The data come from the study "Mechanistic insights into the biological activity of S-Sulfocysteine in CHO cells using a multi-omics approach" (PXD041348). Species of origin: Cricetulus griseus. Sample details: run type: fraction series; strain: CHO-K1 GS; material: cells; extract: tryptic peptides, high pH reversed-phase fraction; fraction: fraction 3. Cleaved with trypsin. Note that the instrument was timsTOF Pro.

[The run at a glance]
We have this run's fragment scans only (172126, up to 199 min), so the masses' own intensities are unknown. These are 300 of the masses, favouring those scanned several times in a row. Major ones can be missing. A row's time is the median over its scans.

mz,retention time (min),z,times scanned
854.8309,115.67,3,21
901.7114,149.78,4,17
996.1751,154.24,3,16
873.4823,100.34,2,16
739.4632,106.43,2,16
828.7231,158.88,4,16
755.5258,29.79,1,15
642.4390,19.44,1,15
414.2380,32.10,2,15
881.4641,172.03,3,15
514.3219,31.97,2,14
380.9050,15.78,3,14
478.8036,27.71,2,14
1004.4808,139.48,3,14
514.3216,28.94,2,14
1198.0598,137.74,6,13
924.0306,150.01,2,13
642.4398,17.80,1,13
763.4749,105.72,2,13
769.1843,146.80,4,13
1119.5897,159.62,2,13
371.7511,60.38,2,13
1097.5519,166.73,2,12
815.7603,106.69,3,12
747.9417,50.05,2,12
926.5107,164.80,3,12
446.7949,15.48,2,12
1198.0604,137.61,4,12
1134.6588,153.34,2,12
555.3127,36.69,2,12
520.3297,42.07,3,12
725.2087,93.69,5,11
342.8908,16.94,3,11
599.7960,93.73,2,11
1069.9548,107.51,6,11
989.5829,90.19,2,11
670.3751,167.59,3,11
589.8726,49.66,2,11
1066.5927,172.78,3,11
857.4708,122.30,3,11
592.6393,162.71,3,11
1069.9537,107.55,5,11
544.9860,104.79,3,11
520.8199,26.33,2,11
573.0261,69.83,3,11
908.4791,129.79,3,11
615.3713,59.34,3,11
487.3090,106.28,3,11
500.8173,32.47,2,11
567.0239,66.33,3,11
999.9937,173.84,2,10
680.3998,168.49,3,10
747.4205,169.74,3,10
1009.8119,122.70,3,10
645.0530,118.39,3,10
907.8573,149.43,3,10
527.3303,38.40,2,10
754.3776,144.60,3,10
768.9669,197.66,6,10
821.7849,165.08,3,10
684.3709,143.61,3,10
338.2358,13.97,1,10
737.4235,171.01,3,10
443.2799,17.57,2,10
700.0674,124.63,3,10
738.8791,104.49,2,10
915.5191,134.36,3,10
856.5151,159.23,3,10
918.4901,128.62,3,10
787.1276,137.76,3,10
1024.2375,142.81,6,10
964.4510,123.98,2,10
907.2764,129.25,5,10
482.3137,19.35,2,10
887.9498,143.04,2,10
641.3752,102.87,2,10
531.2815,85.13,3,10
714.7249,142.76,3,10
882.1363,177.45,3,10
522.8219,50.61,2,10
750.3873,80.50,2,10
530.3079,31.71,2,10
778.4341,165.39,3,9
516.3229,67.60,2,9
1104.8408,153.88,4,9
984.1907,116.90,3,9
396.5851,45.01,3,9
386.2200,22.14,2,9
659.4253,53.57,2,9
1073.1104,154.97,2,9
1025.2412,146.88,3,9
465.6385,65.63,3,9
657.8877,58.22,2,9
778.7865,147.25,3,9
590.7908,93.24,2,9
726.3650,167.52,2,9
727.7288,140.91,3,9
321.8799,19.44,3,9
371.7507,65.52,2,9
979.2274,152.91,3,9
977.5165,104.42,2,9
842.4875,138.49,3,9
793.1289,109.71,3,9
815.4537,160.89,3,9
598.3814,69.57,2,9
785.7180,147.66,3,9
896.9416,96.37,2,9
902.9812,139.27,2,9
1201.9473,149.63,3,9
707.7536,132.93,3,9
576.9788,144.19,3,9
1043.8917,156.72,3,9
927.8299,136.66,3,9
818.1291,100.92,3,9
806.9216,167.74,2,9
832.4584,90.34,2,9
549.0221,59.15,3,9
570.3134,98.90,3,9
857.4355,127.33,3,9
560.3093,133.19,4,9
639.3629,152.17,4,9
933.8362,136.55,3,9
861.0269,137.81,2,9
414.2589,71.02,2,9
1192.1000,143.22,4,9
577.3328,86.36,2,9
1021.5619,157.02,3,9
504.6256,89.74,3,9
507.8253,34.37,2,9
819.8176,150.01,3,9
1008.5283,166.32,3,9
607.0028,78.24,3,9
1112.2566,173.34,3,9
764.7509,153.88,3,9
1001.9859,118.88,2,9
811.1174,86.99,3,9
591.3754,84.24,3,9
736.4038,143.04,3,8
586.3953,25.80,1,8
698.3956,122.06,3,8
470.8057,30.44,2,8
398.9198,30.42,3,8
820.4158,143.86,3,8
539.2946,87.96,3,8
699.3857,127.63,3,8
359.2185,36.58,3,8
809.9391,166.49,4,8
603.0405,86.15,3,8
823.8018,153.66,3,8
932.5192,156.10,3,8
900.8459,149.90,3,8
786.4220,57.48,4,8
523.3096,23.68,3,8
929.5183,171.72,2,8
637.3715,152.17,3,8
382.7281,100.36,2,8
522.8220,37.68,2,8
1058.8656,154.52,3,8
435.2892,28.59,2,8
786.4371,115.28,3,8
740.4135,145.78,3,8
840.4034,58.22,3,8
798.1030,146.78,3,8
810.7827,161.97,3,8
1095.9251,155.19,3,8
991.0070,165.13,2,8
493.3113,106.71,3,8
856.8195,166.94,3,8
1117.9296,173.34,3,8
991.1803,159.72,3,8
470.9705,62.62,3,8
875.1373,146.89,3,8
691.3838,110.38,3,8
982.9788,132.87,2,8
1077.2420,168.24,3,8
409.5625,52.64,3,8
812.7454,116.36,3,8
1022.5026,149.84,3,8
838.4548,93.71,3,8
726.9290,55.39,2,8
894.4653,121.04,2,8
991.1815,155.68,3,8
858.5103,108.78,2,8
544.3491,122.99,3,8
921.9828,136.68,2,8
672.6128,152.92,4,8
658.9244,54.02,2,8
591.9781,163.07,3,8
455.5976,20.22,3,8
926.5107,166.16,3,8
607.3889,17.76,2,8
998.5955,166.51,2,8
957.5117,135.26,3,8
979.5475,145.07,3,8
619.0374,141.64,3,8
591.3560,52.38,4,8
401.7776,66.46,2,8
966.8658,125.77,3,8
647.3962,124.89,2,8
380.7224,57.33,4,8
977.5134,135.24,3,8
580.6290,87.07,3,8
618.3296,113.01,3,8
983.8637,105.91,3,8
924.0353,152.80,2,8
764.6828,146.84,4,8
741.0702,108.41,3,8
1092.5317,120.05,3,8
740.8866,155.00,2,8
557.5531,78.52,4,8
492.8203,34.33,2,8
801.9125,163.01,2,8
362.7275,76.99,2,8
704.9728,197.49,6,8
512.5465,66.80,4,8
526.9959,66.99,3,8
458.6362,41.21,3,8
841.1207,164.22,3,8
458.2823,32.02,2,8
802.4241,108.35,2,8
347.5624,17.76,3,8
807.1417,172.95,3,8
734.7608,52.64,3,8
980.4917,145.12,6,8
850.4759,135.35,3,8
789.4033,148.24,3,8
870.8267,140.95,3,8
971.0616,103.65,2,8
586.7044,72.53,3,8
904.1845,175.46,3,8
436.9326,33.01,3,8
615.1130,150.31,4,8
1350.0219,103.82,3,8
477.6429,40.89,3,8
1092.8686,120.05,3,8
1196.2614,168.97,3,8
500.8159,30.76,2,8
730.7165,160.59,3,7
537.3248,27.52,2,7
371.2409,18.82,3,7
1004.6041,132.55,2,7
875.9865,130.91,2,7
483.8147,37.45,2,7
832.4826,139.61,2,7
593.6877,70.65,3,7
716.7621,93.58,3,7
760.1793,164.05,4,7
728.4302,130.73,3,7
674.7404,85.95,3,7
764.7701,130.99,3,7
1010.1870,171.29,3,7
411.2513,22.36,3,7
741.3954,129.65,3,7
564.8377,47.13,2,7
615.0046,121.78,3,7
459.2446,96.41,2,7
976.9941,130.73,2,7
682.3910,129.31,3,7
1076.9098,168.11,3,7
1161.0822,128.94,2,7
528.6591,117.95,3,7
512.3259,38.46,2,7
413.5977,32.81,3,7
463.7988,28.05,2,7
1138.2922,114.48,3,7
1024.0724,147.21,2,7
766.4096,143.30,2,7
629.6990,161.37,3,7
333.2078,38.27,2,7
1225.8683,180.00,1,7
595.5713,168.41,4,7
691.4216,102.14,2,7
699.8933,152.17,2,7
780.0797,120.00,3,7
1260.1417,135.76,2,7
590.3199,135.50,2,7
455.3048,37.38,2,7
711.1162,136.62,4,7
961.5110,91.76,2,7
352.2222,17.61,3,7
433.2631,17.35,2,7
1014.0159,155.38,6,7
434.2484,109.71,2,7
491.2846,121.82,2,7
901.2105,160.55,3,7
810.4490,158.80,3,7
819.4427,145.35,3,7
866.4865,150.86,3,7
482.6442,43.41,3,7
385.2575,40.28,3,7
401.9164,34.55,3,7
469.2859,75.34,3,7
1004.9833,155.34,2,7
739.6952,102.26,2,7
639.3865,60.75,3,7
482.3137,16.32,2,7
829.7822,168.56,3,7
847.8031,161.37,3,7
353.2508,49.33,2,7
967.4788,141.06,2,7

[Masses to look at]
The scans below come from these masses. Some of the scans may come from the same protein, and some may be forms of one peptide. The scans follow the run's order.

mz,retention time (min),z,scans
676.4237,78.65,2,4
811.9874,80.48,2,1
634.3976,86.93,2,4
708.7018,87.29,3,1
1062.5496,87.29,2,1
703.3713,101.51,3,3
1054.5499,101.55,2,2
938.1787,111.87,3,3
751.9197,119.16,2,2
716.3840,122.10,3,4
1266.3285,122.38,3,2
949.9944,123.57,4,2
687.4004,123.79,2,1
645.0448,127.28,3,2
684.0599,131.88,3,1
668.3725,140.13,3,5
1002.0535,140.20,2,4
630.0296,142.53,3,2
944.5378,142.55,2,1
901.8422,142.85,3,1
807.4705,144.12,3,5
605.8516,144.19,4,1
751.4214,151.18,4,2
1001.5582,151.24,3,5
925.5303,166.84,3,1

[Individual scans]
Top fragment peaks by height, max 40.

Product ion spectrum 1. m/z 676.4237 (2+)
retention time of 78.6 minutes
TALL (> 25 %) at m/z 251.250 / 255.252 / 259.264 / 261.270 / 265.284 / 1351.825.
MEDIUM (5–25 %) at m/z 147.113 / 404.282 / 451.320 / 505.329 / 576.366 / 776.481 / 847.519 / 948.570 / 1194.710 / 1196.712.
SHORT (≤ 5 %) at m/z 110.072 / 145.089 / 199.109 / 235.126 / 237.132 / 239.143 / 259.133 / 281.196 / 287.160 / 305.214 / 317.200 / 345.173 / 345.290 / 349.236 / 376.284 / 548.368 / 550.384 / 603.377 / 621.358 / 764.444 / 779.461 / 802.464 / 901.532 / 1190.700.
Best hit: (tmtpro)-VTAPEVK(tmtpro) - fairly high
Assignments: {"y4": 776.48, "b3": 576.37, "y6": 948.57, "y1": 451.32, "b2": 505.33, "y5": 847.52, "b1": 404.28, "b5": 802.46, "b6": 901.53, "a3": 548.37, "y2": 550.38, "tag ion": 305.21, "a1": 376.28}

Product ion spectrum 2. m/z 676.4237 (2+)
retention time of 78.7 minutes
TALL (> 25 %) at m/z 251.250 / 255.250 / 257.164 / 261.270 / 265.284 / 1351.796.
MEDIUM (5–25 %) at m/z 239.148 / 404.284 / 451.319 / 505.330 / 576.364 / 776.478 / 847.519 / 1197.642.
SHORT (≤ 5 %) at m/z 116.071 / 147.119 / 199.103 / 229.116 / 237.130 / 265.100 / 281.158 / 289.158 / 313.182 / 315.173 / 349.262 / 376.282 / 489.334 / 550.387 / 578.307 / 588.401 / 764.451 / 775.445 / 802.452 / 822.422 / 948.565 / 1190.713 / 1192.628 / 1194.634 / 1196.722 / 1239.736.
Same precursor as scan 1 and at about the same time. Recurring here: that scan's b1, b2, b3, y1, y2, y4, y5 and y6.
Best hit: (tmtpro)-VTAPEVK(tmtpro) - fairly high
Assignments: {"y4": 776.48, "b3": 576.36, "y1": 451.32, "b2": 505.33, "y5": 847.52, "b1": 404.28, "y6": 948.57, "y2": 550.39}

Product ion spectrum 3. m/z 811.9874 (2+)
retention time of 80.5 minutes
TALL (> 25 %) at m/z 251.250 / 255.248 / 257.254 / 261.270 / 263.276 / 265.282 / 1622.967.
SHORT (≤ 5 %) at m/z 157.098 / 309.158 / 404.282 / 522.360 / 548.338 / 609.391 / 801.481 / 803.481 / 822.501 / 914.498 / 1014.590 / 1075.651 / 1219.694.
Best hit: (tmtpro)-VGSPGVNVSAK(tmtpro) - fairly high
Assignments: {"parent": 1622.97, "b3": 548.34, "parent-NH3²⁺": 803.48, "y5": 822.50, "b6": 801.48, "y8": 1075.65, "y3": 609.39, "y2": 522.36, "b8": 1014.59, "b1": 404.28, "y10": 1219.69}

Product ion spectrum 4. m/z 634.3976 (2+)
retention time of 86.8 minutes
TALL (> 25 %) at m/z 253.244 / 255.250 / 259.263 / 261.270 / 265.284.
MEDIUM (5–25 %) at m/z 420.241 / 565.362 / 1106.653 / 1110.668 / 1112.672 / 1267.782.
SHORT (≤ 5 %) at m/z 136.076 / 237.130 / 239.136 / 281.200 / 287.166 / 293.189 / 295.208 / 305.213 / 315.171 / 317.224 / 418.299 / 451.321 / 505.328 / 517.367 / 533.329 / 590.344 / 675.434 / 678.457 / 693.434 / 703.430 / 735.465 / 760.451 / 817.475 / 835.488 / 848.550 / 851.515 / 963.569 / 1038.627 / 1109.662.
Best hit: (tmtpro)-DLGLGGK(tmtpro) - fairly high
Assignments: {"parent": 1267.78, "b1": 420.24, "y3": 565.36, "b3": 590.34, "b4": 703.43, "y5": 735.47, "y1": 451.32, "a4": 675.43, "y6": 848.55, "b2": 533.33, "tag ion": 305.21, "b5": 760.45, "y4": 678.46, "a2": 505.33, "b6": 817.48}

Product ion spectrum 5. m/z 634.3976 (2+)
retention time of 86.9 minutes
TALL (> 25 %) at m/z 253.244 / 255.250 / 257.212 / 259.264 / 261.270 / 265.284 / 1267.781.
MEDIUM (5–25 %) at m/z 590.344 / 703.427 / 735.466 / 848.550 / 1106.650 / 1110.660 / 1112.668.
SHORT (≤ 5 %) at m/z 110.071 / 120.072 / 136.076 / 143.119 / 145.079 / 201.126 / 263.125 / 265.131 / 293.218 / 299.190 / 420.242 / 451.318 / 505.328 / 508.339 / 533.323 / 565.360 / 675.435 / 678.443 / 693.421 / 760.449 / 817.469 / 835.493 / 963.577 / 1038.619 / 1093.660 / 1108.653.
The same precursor as scan 4 and at about the same time. Recurring here: that scan's b4, b5, b6, y1, y3, y4, y5 and y6.
Best hit: (tmtpro)-DLGLGGK(tmtpro) - fairly high
Assignments: {"parent": 1267.78, "y6": 848.55, "b3": 590.34, "y5": 735.47, "b4": 703.43, "b1": 420.24, "y3": 565.36, "y4": 678.44, "b5": 760.45, "b2": 533.32, "y1": 451.32, "b6": 817.47, "y2": 508.34, "a2": 505.33, "a4": 675.44}

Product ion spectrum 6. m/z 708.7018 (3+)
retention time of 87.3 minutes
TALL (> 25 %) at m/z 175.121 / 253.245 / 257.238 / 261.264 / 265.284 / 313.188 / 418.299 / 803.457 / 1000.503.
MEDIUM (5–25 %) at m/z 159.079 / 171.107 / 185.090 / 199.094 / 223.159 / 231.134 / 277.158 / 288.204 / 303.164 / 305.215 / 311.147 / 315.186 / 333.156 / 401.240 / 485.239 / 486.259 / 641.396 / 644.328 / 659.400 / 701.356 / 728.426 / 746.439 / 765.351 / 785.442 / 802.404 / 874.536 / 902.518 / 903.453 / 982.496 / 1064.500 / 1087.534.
Best hit: (tmtpro)-LPSGSGVASPTTGSAM(ox)DIR - high
Assignments: {"b6": 803.46, "b1": 418.30, "y1": 175.12, "y10-CH4SO": 1000.50, "y7-CH4SO": 701.36, "y9-CH4SO": 903.45, "y2": 288.20, "b4": 659.40, "y10": 1064.50, "y8-CH4SO": 802.40, "y7": 765.35, "tag ion": 305.22, "b5": 746.44, "y11-CH4SO": 1087.53, "b5-H2O": 728.43, "b6-H2O": 785.44, "b4-H2O": 641.40, "b7": 902.52, "a7": 874.54}

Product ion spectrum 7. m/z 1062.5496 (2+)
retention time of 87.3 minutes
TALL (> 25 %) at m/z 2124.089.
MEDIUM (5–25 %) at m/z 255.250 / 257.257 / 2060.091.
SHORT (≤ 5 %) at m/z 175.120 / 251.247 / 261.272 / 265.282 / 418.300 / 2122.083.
Best hit: (tmtpro)-LPSGSGVASPTTGSAM(ox)DIR - low
Assignments: {"parent": 2124.09, "b1": 418.30, "y1": 175.12}

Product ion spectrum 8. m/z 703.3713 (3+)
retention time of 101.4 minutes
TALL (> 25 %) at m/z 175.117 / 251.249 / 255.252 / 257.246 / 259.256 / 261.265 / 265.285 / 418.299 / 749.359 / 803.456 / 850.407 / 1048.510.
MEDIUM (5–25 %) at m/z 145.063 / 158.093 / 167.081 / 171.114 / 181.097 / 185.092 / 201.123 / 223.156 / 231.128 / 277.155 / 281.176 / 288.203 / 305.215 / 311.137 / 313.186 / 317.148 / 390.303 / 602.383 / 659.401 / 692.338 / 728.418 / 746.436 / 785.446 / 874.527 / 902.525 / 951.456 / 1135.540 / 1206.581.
Against scan 6, this peptide measures about 15.99 Da lighter. The peaks in common include that scan's b1, b4, b5, b6, b7, y1 and y2. Moved by the same mass: that scan's y7 to 749.36, y10 to 1048.51.
Best hit: (tmtpro)-LPSGSGVASPTTGSAMDIR - high
Assignments: {"b6": 803.46, "b1": 418.30, "y10": 1048.51, "y1": 175.12, "y8": 850.41, "y7": 749.36, "y9": 951.46, "internal-TGSA": 317.15, "b5": 746.44, "y11": 1135.54, "b4": 659.40, "y2": 288.20, "b7": 902.53, "y1-NH3": 158.09, "internal-VA": 171.11, "internal-PS": 185.09, "b3": 602.38, "internal-PS-H2O": 167.08, "a1": 390.30, "y6": 692.34, "tag ion": 305.22, "b6-H2O": 785.45, "y12": 1206.58, "a7": 874.53}

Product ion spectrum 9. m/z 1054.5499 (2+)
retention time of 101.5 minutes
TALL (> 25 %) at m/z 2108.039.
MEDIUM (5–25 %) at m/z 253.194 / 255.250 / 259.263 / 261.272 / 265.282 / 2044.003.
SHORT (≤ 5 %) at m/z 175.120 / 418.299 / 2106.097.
Best hit: (tmtpro)-LPSGSGVASPTTGSAMDIR - low
Assignments: {"b1": 418.30, "y1": 175.12}

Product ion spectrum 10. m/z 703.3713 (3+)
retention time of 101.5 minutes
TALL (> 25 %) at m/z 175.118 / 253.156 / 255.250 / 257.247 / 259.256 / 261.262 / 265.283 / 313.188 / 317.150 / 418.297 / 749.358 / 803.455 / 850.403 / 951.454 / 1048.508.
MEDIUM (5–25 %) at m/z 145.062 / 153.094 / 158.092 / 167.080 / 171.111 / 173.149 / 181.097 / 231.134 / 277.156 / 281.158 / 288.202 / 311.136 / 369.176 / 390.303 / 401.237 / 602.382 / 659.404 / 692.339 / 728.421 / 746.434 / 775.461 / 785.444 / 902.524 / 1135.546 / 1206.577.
The same precursor as scan 8 and at about the same time. The peaks in common include that scan's y2, y6, y7, y8, y9, y10, y11 and y12.
Best hit: (tmtpro)-LPSGSGVASPTTGSAMDIR - high
Assignments: {"b6": 803.46, "b1": 418.30, "y10": 1048.51, "y1": 175.12, "y8": 850.40, "y9": 951.45, "y7": 749.36, "internal-VA": 171.11, "y2": 288.20, "y1-NH3": 158.09, "b5": 746.43, "b7": 902.52, "b6-H2O": 785.44, "y6": 692.34, "b4": 659.40, "b3": 602.38, "a1": 390.30, "y11": 1135.55, "internal-SG": 145.06, "b5-H2O": 728.42, "y12": 1206.58, "a6": 775.46}

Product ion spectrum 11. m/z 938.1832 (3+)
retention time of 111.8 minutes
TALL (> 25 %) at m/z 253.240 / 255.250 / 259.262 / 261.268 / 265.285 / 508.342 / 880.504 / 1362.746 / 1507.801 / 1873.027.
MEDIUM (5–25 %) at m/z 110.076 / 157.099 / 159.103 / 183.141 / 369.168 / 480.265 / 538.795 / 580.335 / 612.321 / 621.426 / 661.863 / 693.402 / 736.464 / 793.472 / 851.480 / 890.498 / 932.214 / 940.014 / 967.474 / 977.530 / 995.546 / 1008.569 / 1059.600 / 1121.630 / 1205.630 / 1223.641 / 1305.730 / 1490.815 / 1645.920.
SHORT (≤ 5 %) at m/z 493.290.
Best hit: (tmtpro)-STSLGTGSVEVQGPSLQSGDIGK(tmtpro) - fairly high
Assignments: {"y6": 880.50, "y11": 1362.75, "y2": 508.34, "b13": 1507.80, "y10": 1305.73, "b8": 995.55, "y5": 793.47, "y7": 1008.57, "b8-H2O": 977.53, "b6": 851.48, "y3": 621.43, "b4": 693.40, "y12": 1490.82, "b10-H2O": 1205.63, "y4": 736.46, "b7-H2O": 890.50, "b10": 1223.64, "y8": 1121.63, "b3": 580.34, "b2": 493.29}

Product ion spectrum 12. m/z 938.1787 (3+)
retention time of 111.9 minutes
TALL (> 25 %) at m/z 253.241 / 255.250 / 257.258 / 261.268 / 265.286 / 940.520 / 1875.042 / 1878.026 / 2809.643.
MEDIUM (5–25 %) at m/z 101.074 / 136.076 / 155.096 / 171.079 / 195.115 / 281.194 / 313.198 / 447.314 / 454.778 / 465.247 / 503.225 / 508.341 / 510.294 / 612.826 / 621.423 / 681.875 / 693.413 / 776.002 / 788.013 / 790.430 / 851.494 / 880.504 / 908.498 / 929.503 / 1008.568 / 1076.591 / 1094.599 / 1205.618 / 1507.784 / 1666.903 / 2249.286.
Same precursor as scan 11 and at about the same time. Recurring here: that scan's b4, b13, y2, y3, y6 and y7.
Best hit: (tmtpro)-STSLGTGSVEVQGPSLQSGDIGK(tmtpro) - fairly high
Assignments: {"b9-H2O": 1076.59, "y6": 880.50, "b13": 1507.78, "y2": 508.34, "y7": 1008.57, "b9": 1094.60, "b10-H2O": 1205.62, "b4": 693.41, "b7": 908.50, "y3": 621.42, "y11²⁺": 681.88}

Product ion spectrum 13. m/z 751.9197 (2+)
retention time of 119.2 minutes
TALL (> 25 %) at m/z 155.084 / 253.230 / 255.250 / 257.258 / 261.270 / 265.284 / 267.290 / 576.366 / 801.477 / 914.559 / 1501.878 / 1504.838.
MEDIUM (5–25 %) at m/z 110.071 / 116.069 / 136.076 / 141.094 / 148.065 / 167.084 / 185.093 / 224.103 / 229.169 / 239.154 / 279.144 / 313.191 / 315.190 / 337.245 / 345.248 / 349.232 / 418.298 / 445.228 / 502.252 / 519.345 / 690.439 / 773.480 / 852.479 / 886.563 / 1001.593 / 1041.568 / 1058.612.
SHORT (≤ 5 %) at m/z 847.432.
Best hit: (tmtpro)-LTGPQISGPSLE - high
Assignments: {"b5": 801.48, "b6": 914.56, "b3": 576.37, "b7": 1001.59, "a5": 773.48, "b8": 1058.61, "a6": 886.56, "b2": 519.35, "b1": 418.30, "y4": 445.23, "y5": 502.25}

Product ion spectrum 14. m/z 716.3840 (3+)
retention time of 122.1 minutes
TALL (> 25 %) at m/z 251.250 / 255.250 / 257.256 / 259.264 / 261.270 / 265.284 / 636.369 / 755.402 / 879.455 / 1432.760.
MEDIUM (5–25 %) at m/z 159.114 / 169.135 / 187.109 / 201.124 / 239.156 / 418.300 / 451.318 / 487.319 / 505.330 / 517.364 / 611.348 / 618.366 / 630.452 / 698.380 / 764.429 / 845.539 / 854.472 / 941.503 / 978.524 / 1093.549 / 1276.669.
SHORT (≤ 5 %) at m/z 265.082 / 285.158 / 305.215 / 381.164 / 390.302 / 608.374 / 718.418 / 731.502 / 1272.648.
Best hit: (tmtpro)-ISMQDVDLSVGSC(cam)K(tmtpro) - high
Assignments: {"b5": 879.46, "y4": 755.40, "b3": 636.37, "b2": 505.33, "b7": 1093.55, "b4": 764.43, "b1": 418.30, "y2": 611.35, "y3": 698.38, "y1": 451.32, "y5": 854.47, "y6": 941.50, "b6": 978.52, "b2-H2O": 487.32, "a3": 608.37, "tag ion": 305.22, "a1": 390.30}

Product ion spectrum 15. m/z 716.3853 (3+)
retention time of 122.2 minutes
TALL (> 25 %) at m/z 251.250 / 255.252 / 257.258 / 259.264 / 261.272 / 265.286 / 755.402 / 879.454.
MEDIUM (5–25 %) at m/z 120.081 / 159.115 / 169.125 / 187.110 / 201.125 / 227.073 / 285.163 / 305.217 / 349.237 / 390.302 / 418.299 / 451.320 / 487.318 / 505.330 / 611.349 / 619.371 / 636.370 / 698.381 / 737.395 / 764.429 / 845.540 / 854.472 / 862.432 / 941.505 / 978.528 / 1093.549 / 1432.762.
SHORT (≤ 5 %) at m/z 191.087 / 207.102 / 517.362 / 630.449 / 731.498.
The same precursor as scan 14 and at about the same time. Shared peaks include scan 14's b6, b7, y1, y2, y3, y4, y5 and y6.
Best hit: (tmtpro)-ISMQDVDLSVGSC(cam)K(tmtpro) - high
Assignments: {"b5": 879.45, "y4": 755.40, "b3": 636.37, "b2": 505.33, "b7": 1093.55, "b1": 418.30, "y2": 611.35, "b4": 764.43, "y1": 451.32, "y3": 698.38, "y5": 854.47, "y6": 941.51, "b6": 978.53, "a1": 390.30, "b5-NH3": 862.43, "b2-H2O": 487.32, "y4-H2O": 737.40}

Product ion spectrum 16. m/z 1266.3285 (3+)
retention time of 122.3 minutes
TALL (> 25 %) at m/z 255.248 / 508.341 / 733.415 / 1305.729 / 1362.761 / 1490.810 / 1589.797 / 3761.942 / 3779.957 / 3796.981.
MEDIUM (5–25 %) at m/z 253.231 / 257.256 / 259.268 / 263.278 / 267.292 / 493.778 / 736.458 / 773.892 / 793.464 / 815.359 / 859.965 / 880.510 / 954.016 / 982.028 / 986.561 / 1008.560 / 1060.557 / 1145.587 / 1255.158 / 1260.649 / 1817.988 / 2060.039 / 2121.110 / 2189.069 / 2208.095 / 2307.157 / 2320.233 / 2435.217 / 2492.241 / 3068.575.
Against scan 11, this peptide measures about 984.44 Da heavier. Recurring here: that scan's y2, y4, y5, y6, y7, y10, y11 and y12. Shifted by that mass: scan 11's b10 to 2208.10 (b21 here), b13 to 2492.24 (b24 here).
Best hit: (tmtpro)-GGSQVPGVDTSSTSLGTGSVEVQGPSLQSGDIGK(tmtpro) - fairly high
Assignments: {"b5": 733.42, "y11": 1362.76, "y2": 508.34, "y12": 1490.81, "parent": 3796.98, "y10": 1305.73, "y14²⁺": 859.97, "b8": 986.56, "y6": 880.51, "y4": 736.46, "y5": 793.46, "y21": 2320.23, "b24": 2492.24, "b22": 2307.16, "parent-NH3³⁺": 1260.65, "y19²⁺": 1060.56, "b21": 2208.10, "y7": 1008.56, "b23": 2435.22, "y15": 1817.99}

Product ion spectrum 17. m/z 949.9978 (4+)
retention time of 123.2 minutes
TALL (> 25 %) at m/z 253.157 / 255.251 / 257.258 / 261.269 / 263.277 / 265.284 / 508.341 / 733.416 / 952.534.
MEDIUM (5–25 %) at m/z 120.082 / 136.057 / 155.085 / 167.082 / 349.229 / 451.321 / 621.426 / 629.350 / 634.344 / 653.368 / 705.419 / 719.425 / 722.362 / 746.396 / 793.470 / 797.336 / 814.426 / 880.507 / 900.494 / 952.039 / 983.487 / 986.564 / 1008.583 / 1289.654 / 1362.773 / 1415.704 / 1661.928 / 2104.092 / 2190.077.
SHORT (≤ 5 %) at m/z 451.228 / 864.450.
The same neutral mass as scan 16, at another charge. The peaks in common include scan 16's b5, b8, y2, y5, y6, y7 and y11.
Best hit: (tmtpro)-GGSQVPGVDTSSTSLGTGSVEVQGPSLQSGDIGK(tmtpro) - fairly high
Assignments: {"b5": 733.42, "y2": 508.34, "b4": 634.34, "y6": 880.51, "y5": 793.47, "y11": 1362.77, "y10²⁺": 653.37, "b8": 986.56, "y15-H2O²⁺": 900.49, "y3": 621.43, "a5": 705.42, "y1": 451.32, "b21-H2O": 2190.08, "y4-NH3": 719.43, "y7": 1008.58, "b11": 1289.65}

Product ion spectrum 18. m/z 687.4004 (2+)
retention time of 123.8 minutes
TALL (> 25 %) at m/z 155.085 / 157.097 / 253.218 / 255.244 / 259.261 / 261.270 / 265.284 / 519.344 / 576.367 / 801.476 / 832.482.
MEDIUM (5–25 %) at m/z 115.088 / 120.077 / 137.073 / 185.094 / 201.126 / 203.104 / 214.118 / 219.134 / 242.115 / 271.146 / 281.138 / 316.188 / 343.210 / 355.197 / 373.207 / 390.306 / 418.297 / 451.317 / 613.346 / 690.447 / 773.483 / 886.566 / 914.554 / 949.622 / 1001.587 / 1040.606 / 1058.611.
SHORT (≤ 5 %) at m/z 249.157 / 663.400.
Compared with scan 13, this peptide measures about 129.04 Da lighter. Recurring here: that scan's b1, b2, b3, b5, b6, b7 and b8. Moved by the same mass: that scan's y4 to 316.19 (y3 here), y5 to 373.21 (y4 here).
Best hit: (tmtpro)-LTGPQISGPSL - high
Assignments: {"b5": 801.48, "b3": 576.37, "b2": 519.34, "b7": 1001.59, "b1": 418.30, "b6": 914.55, "a5": 773.48, "y3": 316.19, "b8": 1058.61, "internal-SGP": 242.12, "a6": 886.57, "b8-H2O": 1040.61, "y4-H2O": 355.20, "y4": 373.21, "a1": 390.31, "y2": 219.13, "y2-H2O": 201.13}

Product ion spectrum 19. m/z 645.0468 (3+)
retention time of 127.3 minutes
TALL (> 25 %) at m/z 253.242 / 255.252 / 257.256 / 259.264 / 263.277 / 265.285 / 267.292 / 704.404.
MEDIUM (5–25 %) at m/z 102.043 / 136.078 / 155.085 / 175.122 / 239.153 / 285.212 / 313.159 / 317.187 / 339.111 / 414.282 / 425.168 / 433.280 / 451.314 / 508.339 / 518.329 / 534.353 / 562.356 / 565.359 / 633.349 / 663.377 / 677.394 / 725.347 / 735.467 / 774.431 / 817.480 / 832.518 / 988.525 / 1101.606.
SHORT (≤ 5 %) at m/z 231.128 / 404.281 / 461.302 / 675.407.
Best hit: (tmtpro)-VGTPDVDIPGLGGK(tmtpro) - fairly high
Assignments: {"b7": 988.53, "b5": 774.43, "y5": 735.47, "y3": 565.36, "b3": 562.36, "y6": 832.52, "b8": 1101.61, "a3": 534.35, "y11-H2O²⁺": 677.39, "y2": 508.34, "y1": 451.31, "b1": 404.28, "b2": 461.30}

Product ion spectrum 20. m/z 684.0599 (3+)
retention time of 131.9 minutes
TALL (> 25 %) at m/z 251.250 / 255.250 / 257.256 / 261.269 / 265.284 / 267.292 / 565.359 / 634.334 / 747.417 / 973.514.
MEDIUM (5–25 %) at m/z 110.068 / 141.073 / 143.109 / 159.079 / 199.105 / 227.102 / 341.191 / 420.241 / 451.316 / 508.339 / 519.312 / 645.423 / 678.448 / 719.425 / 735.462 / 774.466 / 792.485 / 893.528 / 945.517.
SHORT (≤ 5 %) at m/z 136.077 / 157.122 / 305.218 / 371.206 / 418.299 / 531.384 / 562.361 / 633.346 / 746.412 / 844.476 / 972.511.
Best hit: (tmtpro)-DVDLPEIATGGLGGK(tmtpro) - high
Assignments: {"b4": 747.42, "b3": 634.33, "y3": 565.36, "b6": 973.51, "y6": 792.49, "y2": 508.34, "y5": 735.46, "b2": 519.31, "y4": 678.45, "y7": 893.53, "a6": 945.52, "a4": 719.43, "b1": 420.24, "y1": 451.32, "b5": 844.48}

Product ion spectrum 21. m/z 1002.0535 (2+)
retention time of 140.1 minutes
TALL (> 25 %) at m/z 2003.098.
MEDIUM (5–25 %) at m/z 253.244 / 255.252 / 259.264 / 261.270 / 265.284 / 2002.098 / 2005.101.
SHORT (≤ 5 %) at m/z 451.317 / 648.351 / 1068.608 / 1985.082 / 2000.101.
Best hit: (tmtpro)-DIDISSPEFMIK(tmtpro) - fairly high
Assignments: {"parent": 2003.10, "b3": 648.35, "y1": 451.32, "y6": 1068.61}

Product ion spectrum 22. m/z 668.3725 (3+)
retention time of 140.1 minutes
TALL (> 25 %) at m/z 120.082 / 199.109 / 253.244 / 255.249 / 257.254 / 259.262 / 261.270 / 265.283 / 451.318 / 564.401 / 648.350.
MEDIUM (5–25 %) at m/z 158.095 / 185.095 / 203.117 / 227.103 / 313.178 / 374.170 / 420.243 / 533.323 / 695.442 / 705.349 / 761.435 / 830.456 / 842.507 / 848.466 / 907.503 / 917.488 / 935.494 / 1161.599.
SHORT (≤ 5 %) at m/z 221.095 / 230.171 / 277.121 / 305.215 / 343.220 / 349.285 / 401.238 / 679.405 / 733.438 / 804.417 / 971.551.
Best hit: (tmtpro)-DIDISSPEFMIK(tmtpro) - high
Assignments: {"b3": 648.35, "immonium F": 120.08, "y1": 451.32, "y2": 564.40, "b6-H2O": 917.49, "b4": 761.44, "b6": 935.49, "b5": 848.47, "y3": 695.44, "b5-H2O": 830.46, "b1": 420.24, "y4": 842.51, "b2": 533.32, "internal-PEF": 374.17, "a6": 907.50, "b8": 1161.60, "a4": 733.44, "tag ion": 305.22, "y5": 971.55}

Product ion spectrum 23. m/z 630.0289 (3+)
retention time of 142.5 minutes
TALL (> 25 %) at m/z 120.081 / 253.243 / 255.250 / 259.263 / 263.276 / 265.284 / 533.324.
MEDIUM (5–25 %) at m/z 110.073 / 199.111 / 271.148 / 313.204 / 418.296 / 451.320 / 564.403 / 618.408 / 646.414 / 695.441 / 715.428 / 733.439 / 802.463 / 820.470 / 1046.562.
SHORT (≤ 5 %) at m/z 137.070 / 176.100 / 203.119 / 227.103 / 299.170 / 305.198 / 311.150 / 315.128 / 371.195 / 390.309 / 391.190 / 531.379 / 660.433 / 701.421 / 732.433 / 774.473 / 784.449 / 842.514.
Relative to scan 22, this peptide measures about 115.03 Da lighter. Shared peaks include that scan's y1, y2, y3 and y4. Shifted by that mass: that scan's b2 to 418.30 (b1 here), b3 to 533.32 (b2 here), b4 to 646.41 (b3 here), b5 to 733.44 (b4 here), b6 to 820.47 (b5 here).
Best hit: (tmtpro)-IDISSPEFMIK(tmtpro) - high
Assignments: {"immonium F": 120.08, "b2": 533.32, "y2": 564.40, "b5": 820.47, "b5-H2O": 802.46, "b3": 646.41, "b4": 733.44, "y1": 451.32, "b1": 418.30, "y3": 695.44, "a3": 618.41, "b4-H2O": 715.43, "b7": 1046.56, "y4": 842.51, "a1": 390.31}

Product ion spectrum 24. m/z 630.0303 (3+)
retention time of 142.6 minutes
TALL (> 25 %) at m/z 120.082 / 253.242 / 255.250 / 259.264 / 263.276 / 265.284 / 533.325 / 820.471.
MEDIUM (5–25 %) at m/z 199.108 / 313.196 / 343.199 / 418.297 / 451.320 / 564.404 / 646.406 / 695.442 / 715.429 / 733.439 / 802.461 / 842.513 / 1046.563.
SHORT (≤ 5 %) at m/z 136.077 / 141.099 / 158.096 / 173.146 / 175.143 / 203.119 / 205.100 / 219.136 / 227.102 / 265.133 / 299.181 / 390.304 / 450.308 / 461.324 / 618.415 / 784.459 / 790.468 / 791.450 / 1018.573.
The same precursor as scan 23 and at about the same time. Recurring here: that scan's b3, b4, b5, b7, y1, y2, y3 and y4.
Best hit: (tmtpro)-IDISSPEFMIK(tmtpro) - high
Assignments: {"immonium F": 120.08, "b2": 533.33, "b5": 820.47, "y1": 451.32, "y2": 564.40, "b5-H2O": 802.46, "b4": 733.44, "b4-H2O": 715.43, "b3": 646.41, "y3": 695.44, "b7": 1046.56, "b1": 418.30, "y4": 842.51, "a1": 390.30, "a3": 618.42, "a7": 1018.57}

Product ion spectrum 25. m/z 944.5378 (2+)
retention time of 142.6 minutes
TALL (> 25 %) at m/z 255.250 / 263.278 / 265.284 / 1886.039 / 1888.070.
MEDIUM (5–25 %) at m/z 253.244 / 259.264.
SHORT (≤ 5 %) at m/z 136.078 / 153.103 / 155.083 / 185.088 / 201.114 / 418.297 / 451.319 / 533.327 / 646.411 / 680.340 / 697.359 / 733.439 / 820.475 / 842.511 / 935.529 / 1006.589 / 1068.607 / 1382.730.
Same neutral mass as scan 23, at another charge and at about the same time. The peaks in common include scan 23's b1, b2, b3, b4, b5, y1 and y4.
Best hit: (tmtpro)-IDISSPEFMIK(tmtpro) - fairly high
Assignments: {"parent": 1888.07, "y1": 451.32, "b5": 820.48, "y6": 1068.61, "b2": 533.33, "b4": 733.44, "y4": 842.51, "parent-H2O²⁺": 935.53, "b1": 418.30, "b3": 646.41}

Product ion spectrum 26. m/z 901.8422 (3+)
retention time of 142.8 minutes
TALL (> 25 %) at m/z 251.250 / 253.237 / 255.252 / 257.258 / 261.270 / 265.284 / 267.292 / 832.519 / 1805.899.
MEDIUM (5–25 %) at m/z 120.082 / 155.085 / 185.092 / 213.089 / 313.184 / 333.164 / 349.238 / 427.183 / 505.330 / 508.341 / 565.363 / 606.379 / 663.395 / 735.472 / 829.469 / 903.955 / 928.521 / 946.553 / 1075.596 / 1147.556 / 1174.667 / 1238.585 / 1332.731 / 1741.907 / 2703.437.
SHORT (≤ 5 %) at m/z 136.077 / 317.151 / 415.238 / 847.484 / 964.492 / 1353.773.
Compared with scan 19, this peptide measures about 770.39 Da heavier. Shared peaks include that scan's y2, y3, y5 and y6. Shifted by that mass: scan 19's b1 to 1174.67 (b9 here), b3 to 1332.73 (b11 here).
Best hit: (tmtpro)-SITGPSVEVGTPDVDIPGLGGK(tmtpro) - high
Assignments: {"y6": 832.52, "b8": 1075.60, "y3": 565.36, "internal-PDVD": 427.18, "b9": 1174.67, "b7": 946.55, "b11": 1332.73, "y5": 735.47, "b3": 606.38, "b4": 663.40, "y2": 508.34, "b6-H2O": 829.47, "b2": 505.33, "b6": 847.48, "y11-H2O": 1353.77}

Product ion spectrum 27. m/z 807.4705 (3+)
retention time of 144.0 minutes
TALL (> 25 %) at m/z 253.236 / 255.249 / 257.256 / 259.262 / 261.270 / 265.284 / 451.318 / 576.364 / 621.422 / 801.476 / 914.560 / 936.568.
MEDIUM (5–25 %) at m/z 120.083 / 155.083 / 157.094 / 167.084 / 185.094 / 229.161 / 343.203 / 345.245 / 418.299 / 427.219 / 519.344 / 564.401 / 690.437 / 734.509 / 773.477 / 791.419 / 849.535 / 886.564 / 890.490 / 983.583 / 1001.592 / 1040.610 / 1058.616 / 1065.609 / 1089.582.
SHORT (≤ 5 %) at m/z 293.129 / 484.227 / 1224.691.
Relative to scan 13, the neutral mass is about 917.56 Da heavier. Recurring here: that scan's b1, b2, b3, b5, b6, b7 and b8.
Best hit: (tmtpro)-LTGPQISGPSLESDLGLK(tmtpro) - high
Assignments: {"b5": 801.48, "y3": 621.42, "b6": 914.56, "b3": 576.36, "y6": 936.57, "y1": 451.32, "y4": 734.51, "b7": 1001.59, "y2": 564.40, "b8": 1058.62, "a5": 773.48, "y5": 849.54, "y7": 1065.61, "b2": 519.34, "b1": 418.30, "b7-H2O": 983.58, "a6": 886.56, "b8-H2O": 1040.61, "internal-PSLE": 427.22, "b10-H2O": 1224.69}

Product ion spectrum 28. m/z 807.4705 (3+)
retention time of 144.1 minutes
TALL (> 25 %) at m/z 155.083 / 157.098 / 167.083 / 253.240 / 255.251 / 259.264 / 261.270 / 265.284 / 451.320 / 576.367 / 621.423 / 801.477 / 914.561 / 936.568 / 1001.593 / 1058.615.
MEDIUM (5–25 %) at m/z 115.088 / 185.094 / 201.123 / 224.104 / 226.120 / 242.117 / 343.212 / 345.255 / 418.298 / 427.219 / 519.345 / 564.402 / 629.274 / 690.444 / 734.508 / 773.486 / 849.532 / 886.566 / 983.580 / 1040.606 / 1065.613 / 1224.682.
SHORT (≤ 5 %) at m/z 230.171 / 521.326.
Same precursor as scan 27 and at about the same time. The peaks in common include scan 27's b8, y1, y2, y3, y4, y5, y6 and y7.
Best hit: (tmtpro)-LTGPQISGPSLESDLGLK(tmtpro) - high
Assignments: {"b5": 801.48, "y3": 621.42, "b6": 914.56, "b3": 576.37, "b7": 1001.59, "y1": 451.32, "y6": 936.57, "b8": 1058.62, "internal-GP": 155.08, "y4": 734.51, "y7": 1065.61, "y2": 564.40, "b2": 519.35, "y5": 849.53, "a5": 773.49, "a6": 886.57, "b1": 418.30, "b7-H2O": 983.58, "internal-PQ": 226.12, "internal-PSLESD": 629.27, "internal-PSLE": 427.22, "internal-IS": 201.12, "b8-H2O": 1040.61, "b10-H2O": 1224.68}

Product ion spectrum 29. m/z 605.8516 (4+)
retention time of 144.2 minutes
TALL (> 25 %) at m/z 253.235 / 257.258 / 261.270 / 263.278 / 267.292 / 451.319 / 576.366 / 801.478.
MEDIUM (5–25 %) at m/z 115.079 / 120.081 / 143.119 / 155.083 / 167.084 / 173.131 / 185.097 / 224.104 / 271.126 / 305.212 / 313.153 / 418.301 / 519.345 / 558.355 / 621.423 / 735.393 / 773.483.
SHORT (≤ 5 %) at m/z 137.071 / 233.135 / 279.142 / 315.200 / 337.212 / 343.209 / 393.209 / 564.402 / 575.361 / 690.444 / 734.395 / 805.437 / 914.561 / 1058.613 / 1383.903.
The same neutral mass as scan 27, at another charge and at about the same time. The peaks in common include that scan's b2, b3, b5, b6, b8, y1, y2 and y3.
Best hit: (tmtpro)-LTGPQISGPSLESDLGLK(tmtpro) - high
Assignments: {"b3": 576.37, "b5": 801.48, "y1": 451.32, "y3": 621.42, "b1": 418.30, "b2": 519.35, "a5": 773.48, "tag ion": 305.21, "b3-H2O": 558.36, "y2": 564.40, "b8": 1058.61, "b6": 914.56}

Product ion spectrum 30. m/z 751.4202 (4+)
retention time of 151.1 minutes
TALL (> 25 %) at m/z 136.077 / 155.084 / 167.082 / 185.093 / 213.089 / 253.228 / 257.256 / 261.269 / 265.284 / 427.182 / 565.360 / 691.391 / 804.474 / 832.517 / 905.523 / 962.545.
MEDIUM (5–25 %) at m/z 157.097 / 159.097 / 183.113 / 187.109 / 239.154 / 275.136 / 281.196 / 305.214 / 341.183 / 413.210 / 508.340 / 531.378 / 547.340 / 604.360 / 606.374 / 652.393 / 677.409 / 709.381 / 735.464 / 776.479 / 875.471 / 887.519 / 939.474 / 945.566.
Against scan 26, the neutral mass is about 299.15 Da heavier. Shared peaks include that scan's y2, y3, y5 and y6. Shifted by that mass: that scan's b2 to 804.47 (b5 here), b3 to 905.52 (b6 here), b4 to 962.55 (b7 here).
Best hit: (tmtpro)-IEGSITGPSVEVGTPDVDIPGLGGK(tmtpro) - fairly high
Assignments: {"y6": 832.52, "y3": 565.36, "b5": 804.47, "b4": 691.39, "b6": 905.52, "b7": 962.55, "internal-PDVD": 427.18, "y5": 735.46, "a5": 776.48, "y2": 508.34, "b6-H2O": 887.52, "internal-GPSV": 341.18, "tag ion": 305.21, "b3": 604.36, "b2": 547.34}

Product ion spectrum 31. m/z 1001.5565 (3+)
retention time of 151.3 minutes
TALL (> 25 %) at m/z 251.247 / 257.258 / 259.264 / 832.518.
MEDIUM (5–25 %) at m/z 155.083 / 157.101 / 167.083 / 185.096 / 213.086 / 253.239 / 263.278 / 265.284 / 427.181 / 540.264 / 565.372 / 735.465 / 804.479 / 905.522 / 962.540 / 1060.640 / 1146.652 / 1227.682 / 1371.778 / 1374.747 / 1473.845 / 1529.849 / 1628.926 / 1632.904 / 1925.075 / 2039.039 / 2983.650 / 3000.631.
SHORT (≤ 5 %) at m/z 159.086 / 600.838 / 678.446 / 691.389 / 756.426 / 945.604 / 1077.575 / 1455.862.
Same neutral mass as scan 30, at another charge and at about the same time. Recurring here: that scan's b4, b5, b6, b7, y3, y5 and y6.
Best hit: (tmtpro)-IEGSITGPSVEVGTPDVDIPGLGGK(tmtpro) - high
Assignments: {"y6": 832.52, "b10-H2O": 1227.68, "b11": 1374.75, "b5": 804.48, "b6": 905.52, "y11": 1371.78, "y3": 565.37, "internal-GP": 155.08, "y8": 1060.64, "b7": 962.54, "y13": 1529.85, "internal-PDVD": 427.18, "internal-PD": 213.09, "internal-PDVDI": 540.26, "y5": 735.47, "y14": 1628.93, "b9": 1146.65, "y4": 678.45, "y13-H2O²⁺": 756.43, "b4": 691.39, "y7": 945.60}

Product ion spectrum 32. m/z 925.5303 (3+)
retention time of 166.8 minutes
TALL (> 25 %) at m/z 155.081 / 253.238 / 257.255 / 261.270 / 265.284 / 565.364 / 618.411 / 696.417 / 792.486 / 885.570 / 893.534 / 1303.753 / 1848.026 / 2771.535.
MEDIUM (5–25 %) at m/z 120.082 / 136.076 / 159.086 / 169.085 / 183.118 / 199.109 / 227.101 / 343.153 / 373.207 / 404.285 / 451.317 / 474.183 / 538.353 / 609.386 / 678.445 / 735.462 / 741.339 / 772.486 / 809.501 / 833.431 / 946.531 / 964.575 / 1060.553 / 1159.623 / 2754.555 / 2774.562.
Compared with scan 20, the neutral mass is about 724.41 Da heavier. The peaks in common include scan 20's y1, y3, y4, y5, y6 and y7.
Best hit: (tmtpro)-VTLPGISGDVDLPEIATGGLGGK(tmtpro) - high
Assignments: {"b3": 618.41, "y3": 565.36, "b6": 885.57, "y6": 792.49, "y7": 893.53, "y11": 1303.75, "b5": 772.49, "y8": 964.58, "y5": 735.46, "y4": 678.45, "y1": 451.32, "parent": 2774.56, "b1": 404.29}

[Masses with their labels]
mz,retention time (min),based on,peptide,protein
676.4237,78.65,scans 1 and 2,(tmtpro)-VTAPEVK(tmtpro),Ahnak
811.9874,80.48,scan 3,(tmtpro)-VGSPGVNVSAK(tmtpro),Ahnak
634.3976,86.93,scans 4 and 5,(tmtpro)-DLGLGGK(tmtpro),Ahnak
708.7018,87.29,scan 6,(tmtpro)-LPSGSGVASPTTGSAM(ox)DIR,Ahnak
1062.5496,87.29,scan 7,(tmtpro)-LPSGSGVASPTTGSAM(ox)DIR (uncertain),"Ahnak, if the peptide is right"
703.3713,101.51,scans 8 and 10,(tmtpro)-LPSGSGVASPTTGSAMDIR,Ahnak
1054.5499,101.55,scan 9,(tmtpro)-LPSGSGVASPTTGSAMDIR (uncertain),"Ahnak, if the peptide is right"
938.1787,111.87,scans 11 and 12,(tmtpro)-STSLGTGSVEVQGPSLQSGDIGK(tmtpro),Ahnak
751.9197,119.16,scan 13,(tmtpro)-LTGPQISGPSLE,Ahnak
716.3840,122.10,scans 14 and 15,(tmtpro)-ISMQDVDLSVGSC(cam)K(tmtpro),Ahnak
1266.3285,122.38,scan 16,(tmtpro)-GGSQVPGVDTSSTSLGTGSVEVQGPSLQSGDIGK(tmtpro),Ahnak
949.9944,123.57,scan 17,(tmtpro)-GGSQVPGVDTSSTSLGTGSVEVQGPSLQSGDIGK(tmtpro),Ahnak
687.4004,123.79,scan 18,(tmtpro)-LTGPQISGPSL,Ahnak
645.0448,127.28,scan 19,(tmtpro)-VGTPDVDIPGLGGK(tmtpro),Ahnak
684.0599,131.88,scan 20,(tmtpro)-DVDLPEIATGGLGGK(tmtpro),Ahnak
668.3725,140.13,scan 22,(tmtpro)-DIDISSPEFMIK(tmtpro),Ahnak
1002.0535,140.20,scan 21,(tmtpro)-DIDISSPEFMIK(tmtpro),Ahnak
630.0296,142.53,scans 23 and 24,(tmtpro)-IDISSPEFMIK(tmtpro),Ahnak
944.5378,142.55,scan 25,(tmtpro)-IDISSPEFMIK(tmtpro),Ahnak
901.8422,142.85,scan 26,(tmtpro)-SITGPSVEVGTPDVDIPGLGGK(tmtpro),Ahnak
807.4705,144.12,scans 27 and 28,(tmtpro)-LTGPQISGPSLESDLGLK(tmtpro),Ahnak
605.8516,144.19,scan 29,(tmtpro)-LTGPQISGPSLESDLGLK(tmtpro),Ahnak
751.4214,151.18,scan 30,(tmtpro)-IEGSITGPSVEVGTPDVDIPGLGGK(tmtpro),Ahnak
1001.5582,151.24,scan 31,(tmtpro)-IEGSITGPSVEVGTPDVDIPGLGGK(tmtpro),Ahnak
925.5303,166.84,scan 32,(tmtpro)-VTLPGISGDVDLPEIATGGLGGK(tmtpro),Ahnak

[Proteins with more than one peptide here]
- Scans 1, 2, 3, 4, 5, 6, 8, 10, 11, 12, 13, 14, 15, 16, 17, 18, 19, 20, 21, 22, 23, 24, 25, 26, 27, 28, 29, 30, 31 and 32: 17 peptides of Neuroblast differentiation-associated protein AHNAK isoform X20 (Ahnak, A0A9J7GVT0). These scans cover residues 173-184, 209-227, 255-306, 372-389, 406-430, 462-484, 502-515 and 522-528 of its 5551 residues. Scans 7 and 9 may belong here too.